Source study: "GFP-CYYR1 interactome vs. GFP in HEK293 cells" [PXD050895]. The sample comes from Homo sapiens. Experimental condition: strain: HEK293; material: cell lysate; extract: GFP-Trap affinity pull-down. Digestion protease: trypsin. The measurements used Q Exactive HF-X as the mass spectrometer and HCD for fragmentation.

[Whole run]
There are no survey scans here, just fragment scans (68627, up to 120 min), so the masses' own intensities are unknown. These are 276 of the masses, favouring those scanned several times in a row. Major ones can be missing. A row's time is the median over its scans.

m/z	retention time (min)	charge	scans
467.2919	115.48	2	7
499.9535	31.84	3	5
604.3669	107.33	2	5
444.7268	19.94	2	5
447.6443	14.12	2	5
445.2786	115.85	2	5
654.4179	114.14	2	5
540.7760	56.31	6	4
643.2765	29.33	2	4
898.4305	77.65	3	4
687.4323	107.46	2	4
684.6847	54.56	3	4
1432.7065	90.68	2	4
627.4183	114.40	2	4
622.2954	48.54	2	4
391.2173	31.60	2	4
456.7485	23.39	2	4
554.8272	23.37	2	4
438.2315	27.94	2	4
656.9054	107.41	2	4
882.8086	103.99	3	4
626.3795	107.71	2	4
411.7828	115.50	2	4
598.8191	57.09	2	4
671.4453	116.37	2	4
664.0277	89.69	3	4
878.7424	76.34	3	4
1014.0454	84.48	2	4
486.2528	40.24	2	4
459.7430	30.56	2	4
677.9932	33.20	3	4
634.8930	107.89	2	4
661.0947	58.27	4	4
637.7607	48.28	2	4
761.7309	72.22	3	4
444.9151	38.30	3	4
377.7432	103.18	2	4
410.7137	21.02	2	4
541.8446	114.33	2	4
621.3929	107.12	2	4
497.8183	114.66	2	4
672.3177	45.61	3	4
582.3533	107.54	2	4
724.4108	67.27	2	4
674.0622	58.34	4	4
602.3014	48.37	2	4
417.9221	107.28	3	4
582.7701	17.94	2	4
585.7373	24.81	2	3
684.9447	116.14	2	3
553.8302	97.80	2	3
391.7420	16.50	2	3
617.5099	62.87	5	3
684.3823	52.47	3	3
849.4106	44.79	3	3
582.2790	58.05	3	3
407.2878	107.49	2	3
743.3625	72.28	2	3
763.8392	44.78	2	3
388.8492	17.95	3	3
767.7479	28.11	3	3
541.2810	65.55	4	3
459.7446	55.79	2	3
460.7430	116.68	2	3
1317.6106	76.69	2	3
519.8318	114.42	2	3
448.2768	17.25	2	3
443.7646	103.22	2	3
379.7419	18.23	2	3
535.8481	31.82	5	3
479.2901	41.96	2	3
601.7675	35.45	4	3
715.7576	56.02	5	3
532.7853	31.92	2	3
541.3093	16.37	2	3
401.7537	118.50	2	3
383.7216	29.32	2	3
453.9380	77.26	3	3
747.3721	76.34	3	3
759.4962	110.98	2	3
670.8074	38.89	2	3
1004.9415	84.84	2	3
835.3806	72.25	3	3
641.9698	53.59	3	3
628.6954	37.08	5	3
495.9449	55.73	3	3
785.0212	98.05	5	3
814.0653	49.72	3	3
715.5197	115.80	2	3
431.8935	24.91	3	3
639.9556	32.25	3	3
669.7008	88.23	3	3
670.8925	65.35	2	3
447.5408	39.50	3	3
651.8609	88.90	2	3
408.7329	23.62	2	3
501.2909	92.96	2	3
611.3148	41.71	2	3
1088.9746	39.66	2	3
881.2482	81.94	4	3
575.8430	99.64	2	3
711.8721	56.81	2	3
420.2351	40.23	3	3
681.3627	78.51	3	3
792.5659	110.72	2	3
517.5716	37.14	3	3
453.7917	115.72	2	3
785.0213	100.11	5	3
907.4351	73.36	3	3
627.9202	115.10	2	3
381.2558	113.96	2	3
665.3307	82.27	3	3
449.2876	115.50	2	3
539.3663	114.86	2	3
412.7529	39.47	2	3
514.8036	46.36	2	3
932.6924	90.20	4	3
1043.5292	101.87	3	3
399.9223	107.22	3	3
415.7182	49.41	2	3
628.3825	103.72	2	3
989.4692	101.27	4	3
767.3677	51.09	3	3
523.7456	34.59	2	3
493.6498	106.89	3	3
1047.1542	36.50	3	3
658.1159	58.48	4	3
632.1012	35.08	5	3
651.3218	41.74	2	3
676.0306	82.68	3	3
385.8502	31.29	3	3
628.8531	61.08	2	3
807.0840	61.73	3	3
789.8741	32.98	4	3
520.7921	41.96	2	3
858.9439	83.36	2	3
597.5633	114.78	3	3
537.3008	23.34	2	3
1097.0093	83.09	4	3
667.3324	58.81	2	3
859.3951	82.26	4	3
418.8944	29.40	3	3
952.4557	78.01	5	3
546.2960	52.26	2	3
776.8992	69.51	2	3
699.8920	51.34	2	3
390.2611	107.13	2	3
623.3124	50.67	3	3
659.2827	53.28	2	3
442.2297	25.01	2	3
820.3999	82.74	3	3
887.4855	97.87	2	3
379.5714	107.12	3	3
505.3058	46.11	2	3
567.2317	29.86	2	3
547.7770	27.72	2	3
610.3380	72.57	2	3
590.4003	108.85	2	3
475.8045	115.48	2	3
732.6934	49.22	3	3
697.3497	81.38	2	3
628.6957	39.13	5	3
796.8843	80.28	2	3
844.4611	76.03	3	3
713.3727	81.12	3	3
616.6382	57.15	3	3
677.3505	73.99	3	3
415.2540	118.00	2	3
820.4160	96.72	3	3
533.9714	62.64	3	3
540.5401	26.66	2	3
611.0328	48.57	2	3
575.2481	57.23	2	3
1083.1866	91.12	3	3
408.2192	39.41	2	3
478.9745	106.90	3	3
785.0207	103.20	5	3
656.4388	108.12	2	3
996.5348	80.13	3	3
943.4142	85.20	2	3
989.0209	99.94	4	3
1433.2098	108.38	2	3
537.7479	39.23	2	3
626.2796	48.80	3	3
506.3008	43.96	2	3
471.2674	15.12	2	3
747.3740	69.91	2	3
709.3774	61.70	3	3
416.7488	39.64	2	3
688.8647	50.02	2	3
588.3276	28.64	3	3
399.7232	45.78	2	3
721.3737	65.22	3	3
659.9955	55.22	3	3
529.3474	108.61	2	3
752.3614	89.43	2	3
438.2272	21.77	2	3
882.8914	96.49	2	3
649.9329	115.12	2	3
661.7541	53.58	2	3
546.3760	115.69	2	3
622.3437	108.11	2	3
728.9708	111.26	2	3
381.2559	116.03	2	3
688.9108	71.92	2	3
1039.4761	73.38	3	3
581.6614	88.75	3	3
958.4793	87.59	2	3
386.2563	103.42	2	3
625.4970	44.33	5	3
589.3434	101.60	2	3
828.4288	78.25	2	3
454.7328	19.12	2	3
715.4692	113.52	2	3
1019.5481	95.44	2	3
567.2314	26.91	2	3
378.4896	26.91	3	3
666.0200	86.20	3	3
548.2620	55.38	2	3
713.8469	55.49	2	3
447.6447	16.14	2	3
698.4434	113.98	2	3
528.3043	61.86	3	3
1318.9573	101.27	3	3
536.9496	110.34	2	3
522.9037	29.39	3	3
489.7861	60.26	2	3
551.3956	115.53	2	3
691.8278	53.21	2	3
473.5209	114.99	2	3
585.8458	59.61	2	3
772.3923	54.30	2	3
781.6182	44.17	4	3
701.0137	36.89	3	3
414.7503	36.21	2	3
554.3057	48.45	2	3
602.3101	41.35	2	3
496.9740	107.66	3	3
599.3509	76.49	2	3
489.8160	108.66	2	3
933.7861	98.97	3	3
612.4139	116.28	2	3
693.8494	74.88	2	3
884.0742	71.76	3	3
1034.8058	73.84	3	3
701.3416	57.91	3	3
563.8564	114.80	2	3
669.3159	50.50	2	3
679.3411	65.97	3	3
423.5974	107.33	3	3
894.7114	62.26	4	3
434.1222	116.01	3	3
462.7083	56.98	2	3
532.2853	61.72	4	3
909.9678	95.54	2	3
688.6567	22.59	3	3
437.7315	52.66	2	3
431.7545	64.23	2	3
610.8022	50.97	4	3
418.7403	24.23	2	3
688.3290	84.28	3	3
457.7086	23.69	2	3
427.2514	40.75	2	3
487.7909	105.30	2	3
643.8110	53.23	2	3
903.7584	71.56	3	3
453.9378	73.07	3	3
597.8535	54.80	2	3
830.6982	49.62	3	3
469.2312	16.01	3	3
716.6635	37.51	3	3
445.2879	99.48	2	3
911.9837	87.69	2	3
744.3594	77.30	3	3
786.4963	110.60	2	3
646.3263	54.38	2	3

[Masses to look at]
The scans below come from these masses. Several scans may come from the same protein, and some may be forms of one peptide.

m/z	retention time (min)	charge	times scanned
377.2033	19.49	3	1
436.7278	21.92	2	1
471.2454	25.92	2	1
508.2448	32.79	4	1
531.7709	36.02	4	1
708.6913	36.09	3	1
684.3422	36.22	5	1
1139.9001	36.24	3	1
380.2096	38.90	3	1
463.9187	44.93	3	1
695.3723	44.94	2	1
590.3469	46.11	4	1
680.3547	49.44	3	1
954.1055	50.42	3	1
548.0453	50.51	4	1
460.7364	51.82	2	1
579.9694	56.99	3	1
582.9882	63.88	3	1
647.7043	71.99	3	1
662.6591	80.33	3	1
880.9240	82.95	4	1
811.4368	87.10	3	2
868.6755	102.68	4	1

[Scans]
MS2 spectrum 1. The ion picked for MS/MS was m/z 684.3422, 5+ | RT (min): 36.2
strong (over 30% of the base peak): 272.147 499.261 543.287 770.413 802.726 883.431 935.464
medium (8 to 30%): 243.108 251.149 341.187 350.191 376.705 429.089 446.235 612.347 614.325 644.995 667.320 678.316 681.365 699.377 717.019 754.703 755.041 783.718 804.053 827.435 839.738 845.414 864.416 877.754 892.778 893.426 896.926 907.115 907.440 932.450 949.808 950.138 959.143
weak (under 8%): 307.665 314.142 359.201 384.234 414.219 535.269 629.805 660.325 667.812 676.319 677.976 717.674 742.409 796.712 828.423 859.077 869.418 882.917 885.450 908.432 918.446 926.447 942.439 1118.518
Leading candidate: RVQDLSAGGQGSLTDSGPERRPEGPGAQAPSSPR
Conf.: confident
Protein: Alpha-taxilin (TXLNA, P40222)
Annotation: 359.201 y3; 446.235 y4; 543.287 y5; 272.147 y5 2+; 614.325 y6; 307.665 y6 2+; 644.995 y19 3+; 717.019 y21 3+; 754.703 y22 3+; 783.718 y23 3+; 802.726 y24 3+; 845.414 y25 3+; 864.416 y26 3+; 883.431 y27 3+; 907.115 y28 3+; 384.234 b3; 499.261 b4; 612.347 b5; 699.377 b6; 350.191 b6 2+; 770.413 b7; 827.435 b8; 414.219 b8 2+; 535.269 b11 2+; 892.778 b27 3+; 935.464 b28 3+; 959.143 b29 3+; 341.187 y3-H2O; 681.365 b6-H2O; 376.705 b7-H2O 2+; 243.108 internal GGQ; 755.041 y22 3+ M+1

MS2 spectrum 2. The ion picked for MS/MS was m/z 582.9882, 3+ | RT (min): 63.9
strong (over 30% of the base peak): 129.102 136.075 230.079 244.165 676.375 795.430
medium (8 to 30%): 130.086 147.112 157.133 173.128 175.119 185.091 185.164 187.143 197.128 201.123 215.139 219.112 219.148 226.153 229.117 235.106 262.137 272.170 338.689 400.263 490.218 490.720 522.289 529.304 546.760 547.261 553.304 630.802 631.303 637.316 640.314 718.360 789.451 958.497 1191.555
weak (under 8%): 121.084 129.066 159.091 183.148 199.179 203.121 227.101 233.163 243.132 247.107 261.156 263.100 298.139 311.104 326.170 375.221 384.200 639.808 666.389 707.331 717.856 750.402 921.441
Leading candidate: LRAPDLEYLFEKPR
Conf.: confident
Protein: Succinate dehydrogenase assembly factor 2, mitochondrial (SDHAF2, Q9NX18)
Annotation: 175.119 y1; 272.170 y2; 400.263 y3; 529.304 y4; 676.375 y5; 338.689 y5 2+; 789.451 y6; 553.304 b5; 666.389 b6; 795.430 b7; 958.497 b8; 326.170 internal PDL; 136.075 Imm-Y

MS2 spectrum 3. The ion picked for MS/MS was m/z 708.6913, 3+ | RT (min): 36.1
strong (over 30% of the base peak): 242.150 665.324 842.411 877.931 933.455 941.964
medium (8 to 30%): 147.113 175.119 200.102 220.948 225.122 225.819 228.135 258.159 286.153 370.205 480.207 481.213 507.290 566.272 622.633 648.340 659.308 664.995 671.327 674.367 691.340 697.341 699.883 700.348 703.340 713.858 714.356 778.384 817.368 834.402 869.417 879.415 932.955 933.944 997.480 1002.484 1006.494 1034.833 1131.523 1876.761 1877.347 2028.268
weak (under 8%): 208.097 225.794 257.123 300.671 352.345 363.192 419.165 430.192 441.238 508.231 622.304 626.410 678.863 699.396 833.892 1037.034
Leading candidate: LQQAQEMLKEAEERHQR
Conf.: confident
Protein: Alpha-taxilin (TXLNA, P40222)
Annotation: 175.119 y1; 363.192 y5 2+; 648.340 y10 2+; 713.858 y11 2+; 778.384 y12 2+; 842.411 y13 2+; 877.931 y14 2+; 941.964 y15 2+; 242.150 b2; 370.205 b3; 441.238 b4; 700.348 b12 2+; 286.153 y2-NH3; 833.892 y13-NH3 2+; 869.417 y14-NH3 2+; 932.955 y15-H2O 2+; 933.455 y15-NH3 2+; 997.480 y16-NH3 2+; 225.122 b2-NH3; 691.340 b12-H2O 2+; 834.402 b14-NH3 2+; 200.102 internal QA; 257.123 internal QQ; 714.356 y11 2+ M+1

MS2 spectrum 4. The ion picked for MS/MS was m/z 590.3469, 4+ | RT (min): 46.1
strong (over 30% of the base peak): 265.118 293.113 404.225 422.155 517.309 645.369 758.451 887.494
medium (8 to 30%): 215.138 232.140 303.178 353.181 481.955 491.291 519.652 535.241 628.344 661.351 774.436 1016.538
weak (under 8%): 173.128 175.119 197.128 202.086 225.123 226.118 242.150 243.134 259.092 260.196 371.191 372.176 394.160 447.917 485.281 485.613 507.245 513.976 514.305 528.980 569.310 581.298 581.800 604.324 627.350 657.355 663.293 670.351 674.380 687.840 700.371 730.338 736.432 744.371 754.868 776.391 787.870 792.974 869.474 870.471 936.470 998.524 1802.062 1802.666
Leading candidate: RVIHRDIKPENLLLGSAGELK
Conf.: probable
Protein: Aurora kinase A (AURKA, O14965)
Annotation: 260.196 y2; 604.324 y6; 661.351 y7; 774.436 y8; 736.432 b12 2+; 491.291 b12 3+; 792.974 b13 2+; 528.980 b13 3+
Probably co-isolated: YEELQITAGR (2+), giving 175.119 y1; 232.140 y2; 293.113 b2; 303.178 y3; 404.225 y4; 422.155 b3; 517.309 y5; 535.241 b4; 645.369 y6; 758.451 y7; 887.494 y8; 1016.538 y9

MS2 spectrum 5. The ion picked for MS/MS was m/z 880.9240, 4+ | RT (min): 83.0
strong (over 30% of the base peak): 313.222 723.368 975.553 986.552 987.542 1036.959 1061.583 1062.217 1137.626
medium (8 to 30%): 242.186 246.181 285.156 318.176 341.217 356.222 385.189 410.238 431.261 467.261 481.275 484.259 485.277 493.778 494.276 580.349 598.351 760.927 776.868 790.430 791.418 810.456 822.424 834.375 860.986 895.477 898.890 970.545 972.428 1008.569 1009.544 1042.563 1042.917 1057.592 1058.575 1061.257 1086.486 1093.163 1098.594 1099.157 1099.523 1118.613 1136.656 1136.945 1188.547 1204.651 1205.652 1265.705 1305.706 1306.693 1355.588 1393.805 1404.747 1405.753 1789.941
Leading candidate: LLEVDLKNGYGFVEFEDSRDADDAVYELNGK
Conf.: probable
Protein: Serine/arginine-rich splicing factor 6 (SRSF6, Q13247)
Annotation: 318.176 y3; 431.261 y4; 723.368 y6; 822.424 y7; 776.868 y14 2+; 834.375 y15 2+; 898.890 y16 2+; 972.428 y17 2+; 1036.959 y18 2+; 1086.486 y19 2+; 1188.547 y21 2+; 1355.588 y24 2+; 356.222 b3
Probably co-isolated: IGGIGTVPVGRVETGVLKPGMVVTFAPVNVTTEVK (4+), giving 246.181 y2; 341.217 b4; 598.351 b7; 790.430 y7; 986.552 y9; 1057.592 y10; 1204.651 y11; 1305.706 y12

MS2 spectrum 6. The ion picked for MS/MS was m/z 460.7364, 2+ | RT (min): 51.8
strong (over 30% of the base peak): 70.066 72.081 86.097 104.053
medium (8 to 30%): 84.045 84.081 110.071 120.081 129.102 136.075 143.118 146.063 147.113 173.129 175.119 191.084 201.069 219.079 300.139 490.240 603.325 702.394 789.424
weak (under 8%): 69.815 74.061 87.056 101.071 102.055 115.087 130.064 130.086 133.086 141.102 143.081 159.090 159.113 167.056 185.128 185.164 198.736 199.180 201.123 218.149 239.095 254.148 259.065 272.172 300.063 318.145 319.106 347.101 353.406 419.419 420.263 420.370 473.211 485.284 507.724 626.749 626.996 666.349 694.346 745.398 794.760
Leading candidate: MSVIWER
Conf.: confident
Protein: Dihydropyrimidinase-related protein 5 (DPYSL5, Q9BPU6)
Annotation: 175.119 y1; 490.240 y3; 603.325 y4; 702.394 y5; 789.424 y6; 219.079 b2; 318.145 b3; 473.211 y3-NH3; 201.069 b2-H2O; 300.139 b3-H2O; 191.084 a2; 72.081 Imm-V; 84.045 Imm-E-H2O; 86.097 Imm-L/I; 102.055 Imm-E; 104.053 Imm-M; 159.090 Imm-W

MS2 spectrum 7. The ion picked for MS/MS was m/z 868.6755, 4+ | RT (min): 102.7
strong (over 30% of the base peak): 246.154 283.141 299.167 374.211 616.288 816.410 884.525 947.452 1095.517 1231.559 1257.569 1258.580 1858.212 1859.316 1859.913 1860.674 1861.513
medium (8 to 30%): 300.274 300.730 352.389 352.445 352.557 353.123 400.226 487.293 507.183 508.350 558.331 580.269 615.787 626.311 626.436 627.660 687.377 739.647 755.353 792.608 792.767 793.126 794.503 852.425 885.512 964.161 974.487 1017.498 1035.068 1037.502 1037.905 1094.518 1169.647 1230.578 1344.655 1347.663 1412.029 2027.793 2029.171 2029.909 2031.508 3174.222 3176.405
Leading candidate: no confident match

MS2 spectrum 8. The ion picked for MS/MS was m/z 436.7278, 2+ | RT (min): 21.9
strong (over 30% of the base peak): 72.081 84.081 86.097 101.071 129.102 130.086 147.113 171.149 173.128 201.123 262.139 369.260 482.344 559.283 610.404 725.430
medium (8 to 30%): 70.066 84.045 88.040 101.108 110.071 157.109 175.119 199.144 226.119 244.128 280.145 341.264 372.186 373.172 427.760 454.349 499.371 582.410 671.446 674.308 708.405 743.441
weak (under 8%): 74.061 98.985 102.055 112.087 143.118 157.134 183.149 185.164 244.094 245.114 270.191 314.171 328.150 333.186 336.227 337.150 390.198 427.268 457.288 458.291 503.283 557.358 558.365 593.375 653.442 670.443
Leading candidate: VVDPETGR
Conf.: probable
Protein: ADP-ribosylation factor-like protein 6-interacting protein 4 (ARL6IP4, Q66PJ3)
Annotation: 175.119 y1; 333.186 y3; 559.283 y5; 280.145 y5 2+; 674.308 y6; 199.144 b2; 314.171 b3; 157.109 y1-H2O; 171.149 a2; 328.150 internal PET; 70.066 Imm-P; 72.081 Imm-V; 74.061 Imm-T; 84.045 Imm-E-H2O; 88.040 Imm-D; 102.055 Imm-E; 112.087 Imm-R-NH3
Probably co-isolated: RLVIQDK (2+), giving 147.113 y1; 262.139 y2; 270.191 b2; 369.260 b3; 390.198 y3; 482.344 b4; 503.283 y4; 610.404 b5; 725.430 b6

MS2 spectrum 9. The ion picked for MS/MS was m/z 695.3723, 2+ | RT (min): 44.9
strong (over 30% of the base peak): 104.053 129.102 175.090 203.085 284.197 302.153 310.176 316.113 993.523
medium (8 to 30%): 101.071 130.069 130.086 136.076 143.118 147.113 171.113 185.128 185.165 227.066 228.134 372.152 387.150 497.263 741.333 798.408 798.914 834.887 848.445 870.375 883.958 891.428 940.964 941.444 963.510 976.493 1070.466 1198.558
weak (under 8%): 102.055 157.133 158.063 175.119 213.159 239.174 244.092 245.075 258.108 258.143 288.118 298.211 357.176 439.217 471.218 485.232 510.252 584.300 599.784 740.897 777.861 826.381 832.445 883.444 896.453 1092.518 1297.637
Leading candidate: ALLEMAEEKTVR
Conf.: probable
Protein: Alpha-taxilin (TXLNA, P40222)
Annotation: 175.119 y1; 832.445 y7; 963.510 y8; 1092.518 y9; 185.128 b2; 298.211 b3; 157.133 a2; 102.055 Imm-E; 104.053 Imm-M
Probably co-isolated: MAVLNEQVKEAEGSSAEYK (3+), giving 147.113 y1; 203.085 b2; 302.153 b3; 310.176 y2; 439.217 y3; 510.252 y4; 1070.466 y10; 1198.558 y11

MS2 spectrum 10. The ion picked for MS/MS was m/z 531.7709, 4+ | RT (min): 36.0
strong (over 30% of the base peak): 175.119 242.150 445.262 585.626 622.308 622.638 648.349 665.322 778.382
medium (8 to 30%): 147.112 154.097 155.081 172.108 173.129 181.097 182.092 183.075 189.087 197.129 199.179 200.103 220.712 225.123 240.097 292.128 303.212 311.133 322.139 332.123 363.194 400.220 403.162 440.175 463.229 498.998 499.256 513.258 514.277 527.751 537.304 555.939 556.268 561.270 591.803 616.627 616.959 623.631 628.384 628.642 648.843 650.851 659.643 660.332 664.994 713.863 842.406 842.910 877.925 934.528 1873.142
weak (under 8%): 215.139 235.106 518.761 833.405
Same neutral mass as scan 3, in a different charge state and at about the same time. Shared peaks include scan 3's b2, y1, y5 2+, y10 2+, y11 2+, y12 2+, y13 2+ and y14 2+.
Leading candidate: LQQAQEMLKEAEERHQR
Conf.: confident
Protein: Alpha-taxilin (TXLNA, P40222)
Annotation: 175.119 y1; 363.194 y5 2+; 463.229 y7 2+; 527.751 y8 2+; 591.803 y9 2+; 648.349 y10 2+; 713.863 y11 2+; 778.382 y12 2+; 842.406 y13 2+; 877.925 y14 2+; 585.626 y14 3+; 242.150 b2; 842.910 b14 2+; 833.405 y13-H2O 2+; 225.123 b2-NH3

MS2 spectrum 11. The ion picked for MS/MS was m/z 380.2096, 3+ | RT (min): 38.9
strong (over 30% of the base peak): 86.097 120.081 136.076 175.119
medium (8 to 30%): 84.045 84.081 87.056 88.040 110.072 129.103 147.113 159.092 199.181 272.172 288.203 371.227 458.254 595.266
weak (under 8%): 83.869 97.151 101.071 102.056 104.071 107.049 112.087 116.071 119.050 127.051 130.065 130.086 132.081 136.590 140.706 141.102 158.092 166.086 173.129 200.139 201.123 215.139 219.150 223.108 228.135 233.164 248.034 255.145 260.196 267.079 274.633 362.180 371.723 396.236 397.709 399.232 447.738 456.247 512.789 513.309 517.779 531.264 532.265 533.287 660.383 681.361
Leading candidate: NIRAPEWPR
Conf.: confident
Protein: Glycogen [starch] synthase, muscle (GYS1, P13807)
Annotation: 175.119 y1; 272.172 y2; 136.590 y2 2+; 458.254 y3; 456.247 y7 2+; 512.789 y8 2+; 228.135 b2; 158.092 y1-NH3; 255.145 y2-NH3; 447.738 y7-NH3 2+; 87.056 a1; 200.139 a2; 84.045 Imm-E-H2O; 86.097 Imm-L/I; 102.056 Imm-E; 112.087 Imm-R-NH3; 159.092 Imm-W

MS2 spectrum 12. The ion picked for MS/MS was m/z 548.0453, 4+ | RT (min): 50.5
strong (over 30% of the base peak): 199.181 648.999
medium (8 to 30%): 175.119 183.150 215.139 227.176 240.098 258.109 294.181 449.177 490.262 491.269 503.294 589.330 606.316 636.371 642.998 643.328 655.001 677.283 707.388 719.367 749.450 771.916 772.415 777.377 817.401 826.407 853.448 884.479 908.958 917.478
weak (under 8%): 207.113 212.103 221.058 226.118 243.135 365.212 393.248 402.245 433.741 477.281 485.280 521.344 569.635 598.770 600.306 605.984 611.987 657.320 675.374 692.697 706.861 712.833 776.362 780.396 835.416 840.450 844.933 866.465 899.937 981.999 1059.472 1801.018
Leading candidate: LIEQYELREEHIDKVFK
Conf.: confident
Protein: Alpha-taxilin (TXLNA, P40222)
Annotation: 294.181 y2; 393.248 y3; 521.344 y4; 636.371 y5; 749.450 y6; 707.388 y11 2+; 771.916 y12 2+; 853.448 y13 2+; 917.478 y14 2+; 611.987 y14 3+; 981.999 y15 2+; 655.001 y15 3+; 692.697 y16 3+; 227.176 b2; 844.933 y13-NH3 2+; 908.958 y14-NH3 2+; 643.328 b10-H2O 2+; 826.407 b13-NH3 2+; 199.181 a2; 215.139 internal IE-CO; 240.098 internal EQ-H2O; 243.135 internal IE; 258.109 internal EQ; 490.262 internal DKVF; 772.415 y12 2+ M+1

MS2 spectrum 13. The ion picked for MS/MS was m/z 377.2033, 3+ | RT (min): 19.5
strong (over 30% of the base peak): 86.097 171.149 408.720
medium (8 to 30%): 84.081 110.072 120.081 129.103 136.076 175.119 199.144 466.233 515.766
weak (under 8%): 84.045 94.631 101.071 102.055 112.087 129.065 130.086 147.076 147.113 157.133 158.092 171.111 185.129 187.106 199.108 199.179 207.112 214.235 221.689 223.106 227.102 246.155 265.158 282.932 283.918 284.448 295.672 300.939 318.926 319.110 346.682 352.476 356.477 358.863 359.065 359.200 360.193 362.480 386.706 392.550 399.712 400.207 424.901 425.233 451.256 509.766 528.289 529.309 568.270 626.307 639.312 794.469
Relative to scan 8, the neutral mass is about 257.15 Da heavier. The peaks in common include scan 8's b2 and y1. Moved by the same mass, divided by the ion's charge: scan 8's y5 2+ to 408.720 (y7 2+ here).
Leading candidate: VVDPETGRTR
Conf.: confident
Protein: ADP-ribosylation factor-like protein 6-interacting protein 4 (ARL6IP4, Q66PJ3)
Annotation: 175.119 y1; 295.672 y5 2+; 360.193 y6 2+; 408.720 y7 2+; 466.233 y8 2+; 515.766 y9 2+; 199.144 b2; 158.092 y1-NH3; 399.712 y7-H2O 2+; 400.207 y7-NH3 2+; 171.149 a2; 199.108 internal PE-CO; 227.102 internal PE; 84.045 Imm-E-H2O; 102.055 Imm-E; 112.087 Imm-R-NH3

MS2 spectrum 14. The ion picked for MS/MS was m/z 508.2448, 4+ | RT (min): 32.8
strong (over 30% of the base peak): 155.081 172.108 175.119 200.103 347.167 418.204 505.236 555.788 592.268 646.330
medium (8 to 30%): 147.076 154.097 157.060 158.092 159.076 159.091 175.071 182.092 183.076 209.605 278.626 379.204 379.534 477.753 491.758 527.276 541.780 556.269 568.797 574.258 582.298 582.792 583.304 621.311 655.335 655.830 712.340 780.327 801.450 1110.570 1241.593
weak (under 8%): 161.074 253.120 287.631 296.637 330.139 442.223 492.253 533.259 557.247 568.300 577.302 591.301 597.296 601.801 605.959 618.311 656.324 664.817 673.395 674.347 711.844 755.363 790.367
Leading candidate: NFQTTCGM[+15.9949]SLPRGISQDR selected as M+3
Conf.: unlikely
Protein: Rho GTPase-activating protein 21 (ARHGAP21, Q5T5U3), if the peptide is right
Annotation: 175.119 y1; 418.204 y3; 209.605 y3 2+; 505.236 y4; 253.120 y4 2+; 618.311 y5; 592.268 b5; 158.092 y1-NH3; 574.258 b5-H2O

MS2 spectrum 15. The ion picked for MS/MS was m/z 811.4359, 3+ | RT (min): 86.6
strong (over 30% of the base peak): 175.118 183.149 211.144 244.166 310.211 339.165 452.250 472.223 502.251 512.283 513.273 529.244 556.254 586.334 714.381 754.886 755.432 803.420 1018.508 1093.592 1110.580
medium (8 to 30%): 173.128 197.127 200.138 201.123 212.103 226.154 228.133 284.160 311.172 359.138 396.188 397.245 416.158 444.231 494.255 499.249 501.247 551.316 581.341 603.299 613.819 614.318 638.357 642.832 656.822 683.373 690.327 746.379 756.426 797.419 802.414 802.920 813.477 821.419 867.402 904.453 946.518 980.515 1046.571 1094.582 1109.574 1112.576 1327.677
Leading candidate: GLGKEITLLM[+15.9949]QTLNTLSTPEEK
Conf.: probable
Protein: Alpha-taxilin (TXLNA, P40222)
Annotation: 502.251 y4; 603.299 y5; 690.327 y6; 803.420 y7; 904.453 y8; 1018.508 y9; 228.133 b3; 501.247 y9-NH3 2+; 1094.582 y19-NH3 2+; 581.341 b6-NH3; 756.426 b14-NH3 2+; 200.138 a3

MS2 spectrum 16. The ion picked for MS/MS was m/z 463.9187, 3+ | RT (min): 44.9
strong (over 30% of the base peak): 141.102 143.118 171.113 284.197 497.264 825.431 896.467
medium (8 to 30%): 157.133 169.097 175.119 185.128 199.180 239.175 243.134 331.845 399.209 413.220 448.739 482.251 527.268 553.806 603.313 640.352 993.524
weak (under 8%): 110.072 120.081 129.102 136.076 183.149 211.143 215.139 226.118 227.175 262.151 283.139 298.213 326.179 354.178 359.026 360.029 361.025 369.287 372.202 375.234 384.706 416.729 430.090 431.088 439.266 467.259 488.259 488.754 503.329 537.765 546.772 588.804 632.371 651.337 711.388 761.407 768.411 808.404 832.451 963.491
Same neutral mass as scan 9, in a different charge state and at about the same time. The peaks in common include scan 9's b2, b3, y1, y7 and y8.
Leading candidate: ALLEMAEEKTVR
Conf.: confident
Protein: Alpha-taxilin (TXLNA, P40222)
Annotation: 175.119 y1; 375.234 y3; 503.329 y4; 632.371 y5; 761.407 y6; 832.451 y7; 416.729 y7 2+; 963.491 y8; 482.251 y8 2+; 546.772 y9 2+; 603.313 y10 2+; 185.128 b2; 298.213 b3; 372.202 y6-H2O 2+; 537.765 y9-H2O 2+; 651.337 y11-NH3 2+; 157.133 a2
Probably co-isolated: VALLPAGGALQHSR (3+), giving 171.113 b2; 262.151 y2; 284.197 b3; 399.209 y3; 527.268 y4; 640.352 y5; 711.388 y6; 768.411 y7; 825.431 y8; 896.467 y9; 993.524 y10

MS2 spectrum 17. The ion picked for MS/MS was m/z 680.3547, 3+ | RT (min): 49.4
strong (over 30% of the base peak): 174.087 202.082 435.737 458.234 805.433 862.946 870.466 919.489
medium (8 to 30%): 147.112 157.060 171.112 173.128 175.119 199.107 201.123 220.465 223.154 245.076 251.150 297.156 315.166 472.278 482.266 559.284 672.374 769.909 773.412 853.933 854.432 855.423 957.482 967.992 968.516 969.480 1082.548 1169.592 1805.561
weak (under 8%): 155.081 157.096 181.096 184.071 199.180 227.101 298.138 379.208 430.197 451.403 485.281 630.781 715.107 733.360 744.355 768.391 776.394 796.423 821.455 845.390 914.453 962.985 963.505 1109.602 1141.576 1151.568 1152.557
Leading candidate: NSLDASRPAGLSPTLTPGER
Conf.: confident
Protein: Transcription cofactor vestigial-like protein 4 (VGLL4, Q14135)
Annotation: 175.119 y1; 181.096 y3 2+; 458.234 y4; 559.284 y5; 672.374 y6; 773.412 y7; 870.466 y8; 435.737 y8 2+; 957.482 y9; 769.909 y15 2+; 805.433 y16 2+; 862.946 y17 2+; 919.489 y18 2+; 202.082 b2; 315.166 b3; 430.197 b4; 744.355 b7; 969.480 b10; 1082.548 b11; 1169.592 b12; 1109.602 y11-H2O; 796.423 y16-H2O 2+; 853.933 y17-H2O 2+; 854.432 y17-NH3 2+; 184.071 b2-H2O; 297.156 b3-H2O; 298.138 b3-NH3; 1151.568 b12-H2O; 1152.557 b12-NH3; 174.087 a2; 155.081 internal PG; 171.112 internal GL; 173.128 internal SL-CO; 199.107 internal PT; 201.123 internal SL

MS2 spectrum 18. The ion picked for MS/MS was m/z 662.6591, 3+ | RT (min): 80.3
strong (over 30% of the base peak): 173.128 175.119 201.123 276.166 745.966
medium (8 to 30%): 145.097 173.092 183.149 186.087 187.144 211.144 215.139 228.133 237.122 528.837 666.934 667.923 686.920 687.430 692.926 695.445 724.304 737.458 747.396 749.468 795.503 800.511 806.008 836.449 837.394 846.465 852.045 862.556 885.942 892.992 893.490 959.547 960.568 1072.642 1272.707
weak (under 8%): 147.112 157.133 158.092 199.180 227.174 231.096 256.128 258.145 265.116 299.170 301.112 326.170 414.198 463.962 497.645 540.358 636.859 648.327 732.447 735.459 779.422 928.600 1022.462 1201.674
Leading candidate: TATYITELANALSYCHSK
Conf.: probable
Protein: Aurora kinase A (AURKA, O14965)
Annotation: 147.112 y1; 724.304 y6; 837.394 y7; 1022.462 y9; 173.092 b2; 256.128 b3-H2O; 145.097 a2
Probably co-isolated: SILNADVAELLVVEKDTR (3+), giving 175.119 y1; 201.123 b2; 276.166 y2; 648.327 y5; 747.396 y6; 846.465 y7; 959.547 y8; 1201.674 y10; 1272.707 y11

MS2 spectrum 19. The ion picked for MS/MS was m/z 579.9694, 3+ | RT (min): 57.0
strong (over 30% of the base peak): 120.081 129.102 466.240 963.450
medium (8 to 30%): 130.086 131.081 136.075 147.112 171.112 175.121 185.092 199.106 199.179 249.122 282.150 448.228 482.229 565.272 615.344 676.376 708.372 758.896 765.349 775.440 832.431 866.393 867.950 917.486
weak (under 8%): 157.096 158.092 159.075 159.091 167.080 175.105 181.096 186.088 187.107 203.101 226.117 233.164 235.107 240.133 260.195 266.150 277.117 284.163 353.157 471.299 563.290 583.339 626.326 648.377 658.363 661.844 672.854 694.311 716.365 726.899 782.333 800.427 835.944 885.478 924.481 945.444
Leading candidate: HGGTIPIVPTAEFQDR
Conf.: confident
Protein: Glutamate dehydrogenase 1, mitochondrial (GLUD1, P00367)
Annotation: 175.121 y1; 565.272 y4; 694.311 y5; 765.349 y6; 866.393 y7; 963.450 y8; 482.229 y8 2+; 353.157 b4; 466.240 b5; 563.290 b6; 282.150 b6 2+; 676.376 b7; 775.440 b8; 158.092 y1-NH3; 945.444 y8-H2O; 448.228 b5-H2O; 658.363 b7-H2O; 716.365 b14-NH3 2+; 648.377 a7; 131.081 internal GT-CO; 159.075 internal GT; 171.112 internal PT-CO; 181.096 internal PT-H2O; 199.106 internal PT; 249.122 internal EF-CO; 277.117 internal EF; 120.081 Imm-F

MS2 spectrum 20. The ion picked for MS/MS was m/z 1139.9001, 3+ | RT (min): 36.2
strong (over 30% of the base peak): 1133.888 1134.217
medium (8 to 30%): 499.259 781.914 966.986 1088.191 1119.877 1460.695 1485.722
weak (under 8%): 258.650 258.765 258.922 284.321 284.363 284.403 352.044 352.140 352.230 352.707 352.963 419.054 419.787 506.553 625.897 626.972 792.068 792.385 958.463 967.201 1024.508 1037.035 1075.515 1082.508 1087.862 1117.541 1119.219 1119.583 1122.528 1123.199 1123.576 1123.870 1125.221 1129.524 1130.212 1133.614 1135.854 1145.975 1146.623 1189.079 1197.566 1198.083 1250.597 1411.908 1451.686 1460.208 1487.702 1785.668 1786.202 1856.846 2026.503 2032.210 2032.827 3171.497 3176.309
Leading candidate: RVQDLSAGGQGSLTDSGPERRPEGPGAQAPSSPR
Conf.: possible
Protein: Alpha-taxilin (TXLNA, P40222), if the peptide is right
Annotation: 1024.508 y11; 1250.597 y13; 781.914 y15 2+; 966.986 y19 2+; 1460.208 y30 2+; 1087.862 y33 3+; 499.259 b4; 1485.722 b15; 958.463 y19-NH3 2+; 1451.686 y30-NH3 2+; 1189.079 b23-NH3 2+; 1133.888 parent-H2O 3+; 1134.217 parent-NH3 3+; 1088.191 y33 3+ M+1

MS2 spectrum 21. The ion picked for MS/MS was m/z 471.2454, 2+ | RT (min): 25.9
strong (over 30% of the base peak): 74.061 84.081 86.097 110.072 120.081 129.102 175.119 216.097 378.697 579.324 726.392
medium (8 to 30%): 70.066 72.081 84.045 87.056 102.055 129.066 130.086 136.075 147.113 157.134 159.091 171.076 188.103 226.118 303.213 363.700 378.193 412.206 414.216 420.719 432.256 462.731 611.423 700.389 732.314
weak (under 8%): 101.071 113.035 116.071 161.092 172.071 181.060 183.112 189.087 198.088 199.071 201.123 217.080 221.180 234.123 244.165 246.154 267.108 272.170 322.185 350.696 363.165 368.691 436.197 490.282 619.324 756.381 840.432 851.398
Leading candidate: TNFFEKR
Conf.: confident
Protein: Ribonucleoside-diphosphate reductase subunit M2 (RRM2, P31350) (or a close relative)
Annotation: 175.119 y1; 303.213 y2; 432.256 y3; 579.324 y4; 726.392 y5; 363.700 y5 2+; 840.432 y6; 420.719 y6 2+; 216.097 b2; 363.165 b3; 412.206 y6-NH3 2+; 198.088 b2-H2O; 199.071 b2-NH3; 74.061 a1; 188.103 a2; 462.731 parent-NH3 2+; 84.045 Imm-E-H2O; 84.081 Imm-K-NH3; 87.056 Imm-N; 102.055 Imm-E; 120.081 Imm-F

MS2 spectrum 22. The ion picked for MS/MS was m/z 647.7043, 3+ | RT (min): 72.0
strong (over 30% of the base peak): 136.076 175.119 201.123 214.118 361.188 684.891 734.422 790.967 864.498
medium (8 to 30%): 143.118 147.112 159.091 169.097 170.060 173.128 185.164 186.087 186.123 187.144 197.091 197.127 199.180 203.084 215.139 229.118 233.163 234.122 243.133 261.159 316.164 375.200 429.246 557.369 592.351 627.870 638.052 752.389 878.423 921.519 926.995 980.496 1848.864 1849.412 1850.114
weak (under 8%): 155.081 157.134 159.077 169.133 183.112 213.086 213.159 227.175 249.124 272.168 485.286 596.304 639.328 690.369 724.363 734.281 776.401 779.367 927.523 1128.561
Leading candidate: VNFLVNAAGINRDGLLVR
Conf.: confident
Protein: 3-oxoacyl-[acyl-carrier-protein] reductase (CBR4, Q8N4T8)
Annotation: 175.119 y1; 557.369 y5; 592.351 y11 2+; 627.870 y12 2+; 684.891 y13 2+; 734.422 y14 2+; 790.967 y15 2+; 864.498 y16 2+; 921.519 y17 2+; 214.118 b2; 361.188 b3; 197.091 b2-NH3; 186.123 a2; 185.164 internal LV-CO; 186.087 internal NA; 199.180 internal LL-CO; 213.159 internal LV; 227.175 internal LL; 233.163 internal FL-CO; 261.159 internal FL; 375.200 internal NFL

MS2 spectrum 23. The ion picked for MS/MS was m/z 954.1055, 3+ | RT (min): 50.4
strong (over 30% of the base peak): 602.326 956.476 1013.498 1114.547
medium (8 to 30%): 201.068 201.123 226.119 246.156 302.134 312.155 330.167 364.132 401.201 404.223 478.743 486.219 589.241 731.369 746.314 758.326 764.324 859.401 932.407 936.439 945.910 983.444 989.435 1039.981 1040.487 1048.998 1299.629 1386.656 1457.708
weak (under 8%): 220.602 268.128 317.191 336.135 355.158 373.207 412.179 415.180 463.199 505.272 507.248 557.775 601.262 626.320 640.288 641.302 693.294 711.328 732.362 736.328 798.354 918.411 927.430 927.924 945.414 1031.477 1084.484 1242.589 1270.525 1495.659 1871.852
Leading candidate: VTEAPCYPGAPSTEASGQTGPQEPTSARA
Conf.: confident
Protein: Alpha-taxilin (TXLNA, P40222)
Annotation: 246.156 y2; 317.191 y3; 404.223 y4; 505.272 y5; 602.326 y6; 731.369 y7; 956.476 y9; 478.743 y9 2+; 1013.498 y10; 507.248 y10 2+; 1114.547 y11; 557.775 y11 2+; 1242.589 y12; 1299.629 y13; 1386.656 y14; 1457.708 y15; 1871.852 y19; 936.439 y19 2+; 1048.998 y22 2+; 201.123 b2; 330.167 b3; 401.201 b4; 601.262 b6; 764.324 b7; 918.411 b9; 989.435 b10; 641.302 y13-H2O 2+; 927.430 y19-H2O 2+; 927.924 y19-NH3 2+; 1039.981 y22-H2O 2+; 1040.487 y22-NH3 2+; 312.155 b3-H2O; 746.314 b7-H2O; 373.207 a4; 736.328 a7; 201.068 internal PC; 226.119 internal PQ; 302.134 internal TEA; 355.158 internal PQE; 364.132 internal PCY; 412.179 internal GPQE; 415.180 internal PSTE; 486.219 internal PSTEA; 589.241 internal PCYPGA; 640.288 internal PQEPTS

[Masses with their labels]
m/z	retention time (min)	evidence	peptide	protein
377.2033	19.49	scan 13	VVDPETGRTR	ARL6IP4
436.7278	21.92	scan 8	VVDPETGR	ARL6IP4
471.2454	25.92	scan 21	TNFFEKR	RRM2 (or a close relative)
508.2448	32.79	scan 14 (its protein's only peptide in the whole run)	NFQTTCGM[+15.9949]SLPRGISQDR selected as M+3 (only a guess)	ARHGAP21, if the peptide is right (rests on one peptide)
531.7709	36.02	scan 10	LQQAQEMLKEAEERHQR	TXLNA
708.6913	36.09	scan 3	LQQAQEMLKEAEERHQR	TXLNA
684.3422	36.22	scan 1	RVQDLSAGGQGSLTDSGPERRPEGPGAQAPSSPR	TXLNA
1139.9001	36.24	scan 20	RVQDLSAGGQGSLTDSGPERRPEGPGAQAPSSPR (uncertain)	TXLNA, if the peptide is right
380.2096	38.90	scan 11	NIRAPEWPR	GYS1
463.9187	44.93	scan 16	ALLEMAEEKTVR	TXLNA
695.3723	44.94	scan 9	ALLEMAEEKTVR	TXLNA
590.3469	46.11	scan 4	RVIHRDIKPENLLLGSAGELK	AURKA
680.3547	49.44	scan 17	NSLDASRPAGLSPTLTPGER	VGLL4
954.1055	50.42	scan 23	VTEAPCYPGAPSTEASGQTGPQEPTSARA	TXLNA
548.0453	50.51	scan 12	LIEQYELREEHIDKVFK	TXLNA
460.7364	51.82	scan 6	MSVIWER	DPYSL5
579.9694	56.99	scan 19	HGGTIPIVPTAEFQDR	GLUD1
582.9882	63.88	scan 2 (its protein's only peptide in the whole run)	LRAPDLEYLFEKPR	SDHAF2 (rests on one peptide)
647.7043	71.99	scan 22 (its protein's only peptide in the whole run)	VNFLVNAAGINRDGLLVR	CBR4 (rests on one peptide)
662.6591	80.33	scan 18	TATYITELANALSYCHSK	AURKA
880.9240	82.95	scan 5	LLEVDLKNGYGFVEFEDSRDADDAVYELNGK	SRSF6
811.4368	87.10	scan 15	GLGKEITLLM[+15.9949]QTLNTLSTPEEK	TXLNA
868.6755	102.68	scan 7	unassigned	-

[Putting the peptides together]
- Scans 1, 3, 9, 10, 12, 15, 16 and 23: 6 peptides of Alpha-taxilin (TXLNA, P40222). These scans cover residues 167-188, 312-328, 341-357, 442-453 and 484-546 of its 546 residues. Scan 20 may belong here too.
- Scans 4 and 18: 2 peptides of Aurora kinase A (AURKA, O14965). These scans cover residues 233-271 of its 403 residues.
- Scans 8 and 13: 2 peptides of ADP-ribosylation factor-like protein 6-interacting protein 4 (ARL6IP4, Q66PJ3). These scans cover residues 187-196 of its 237 residues.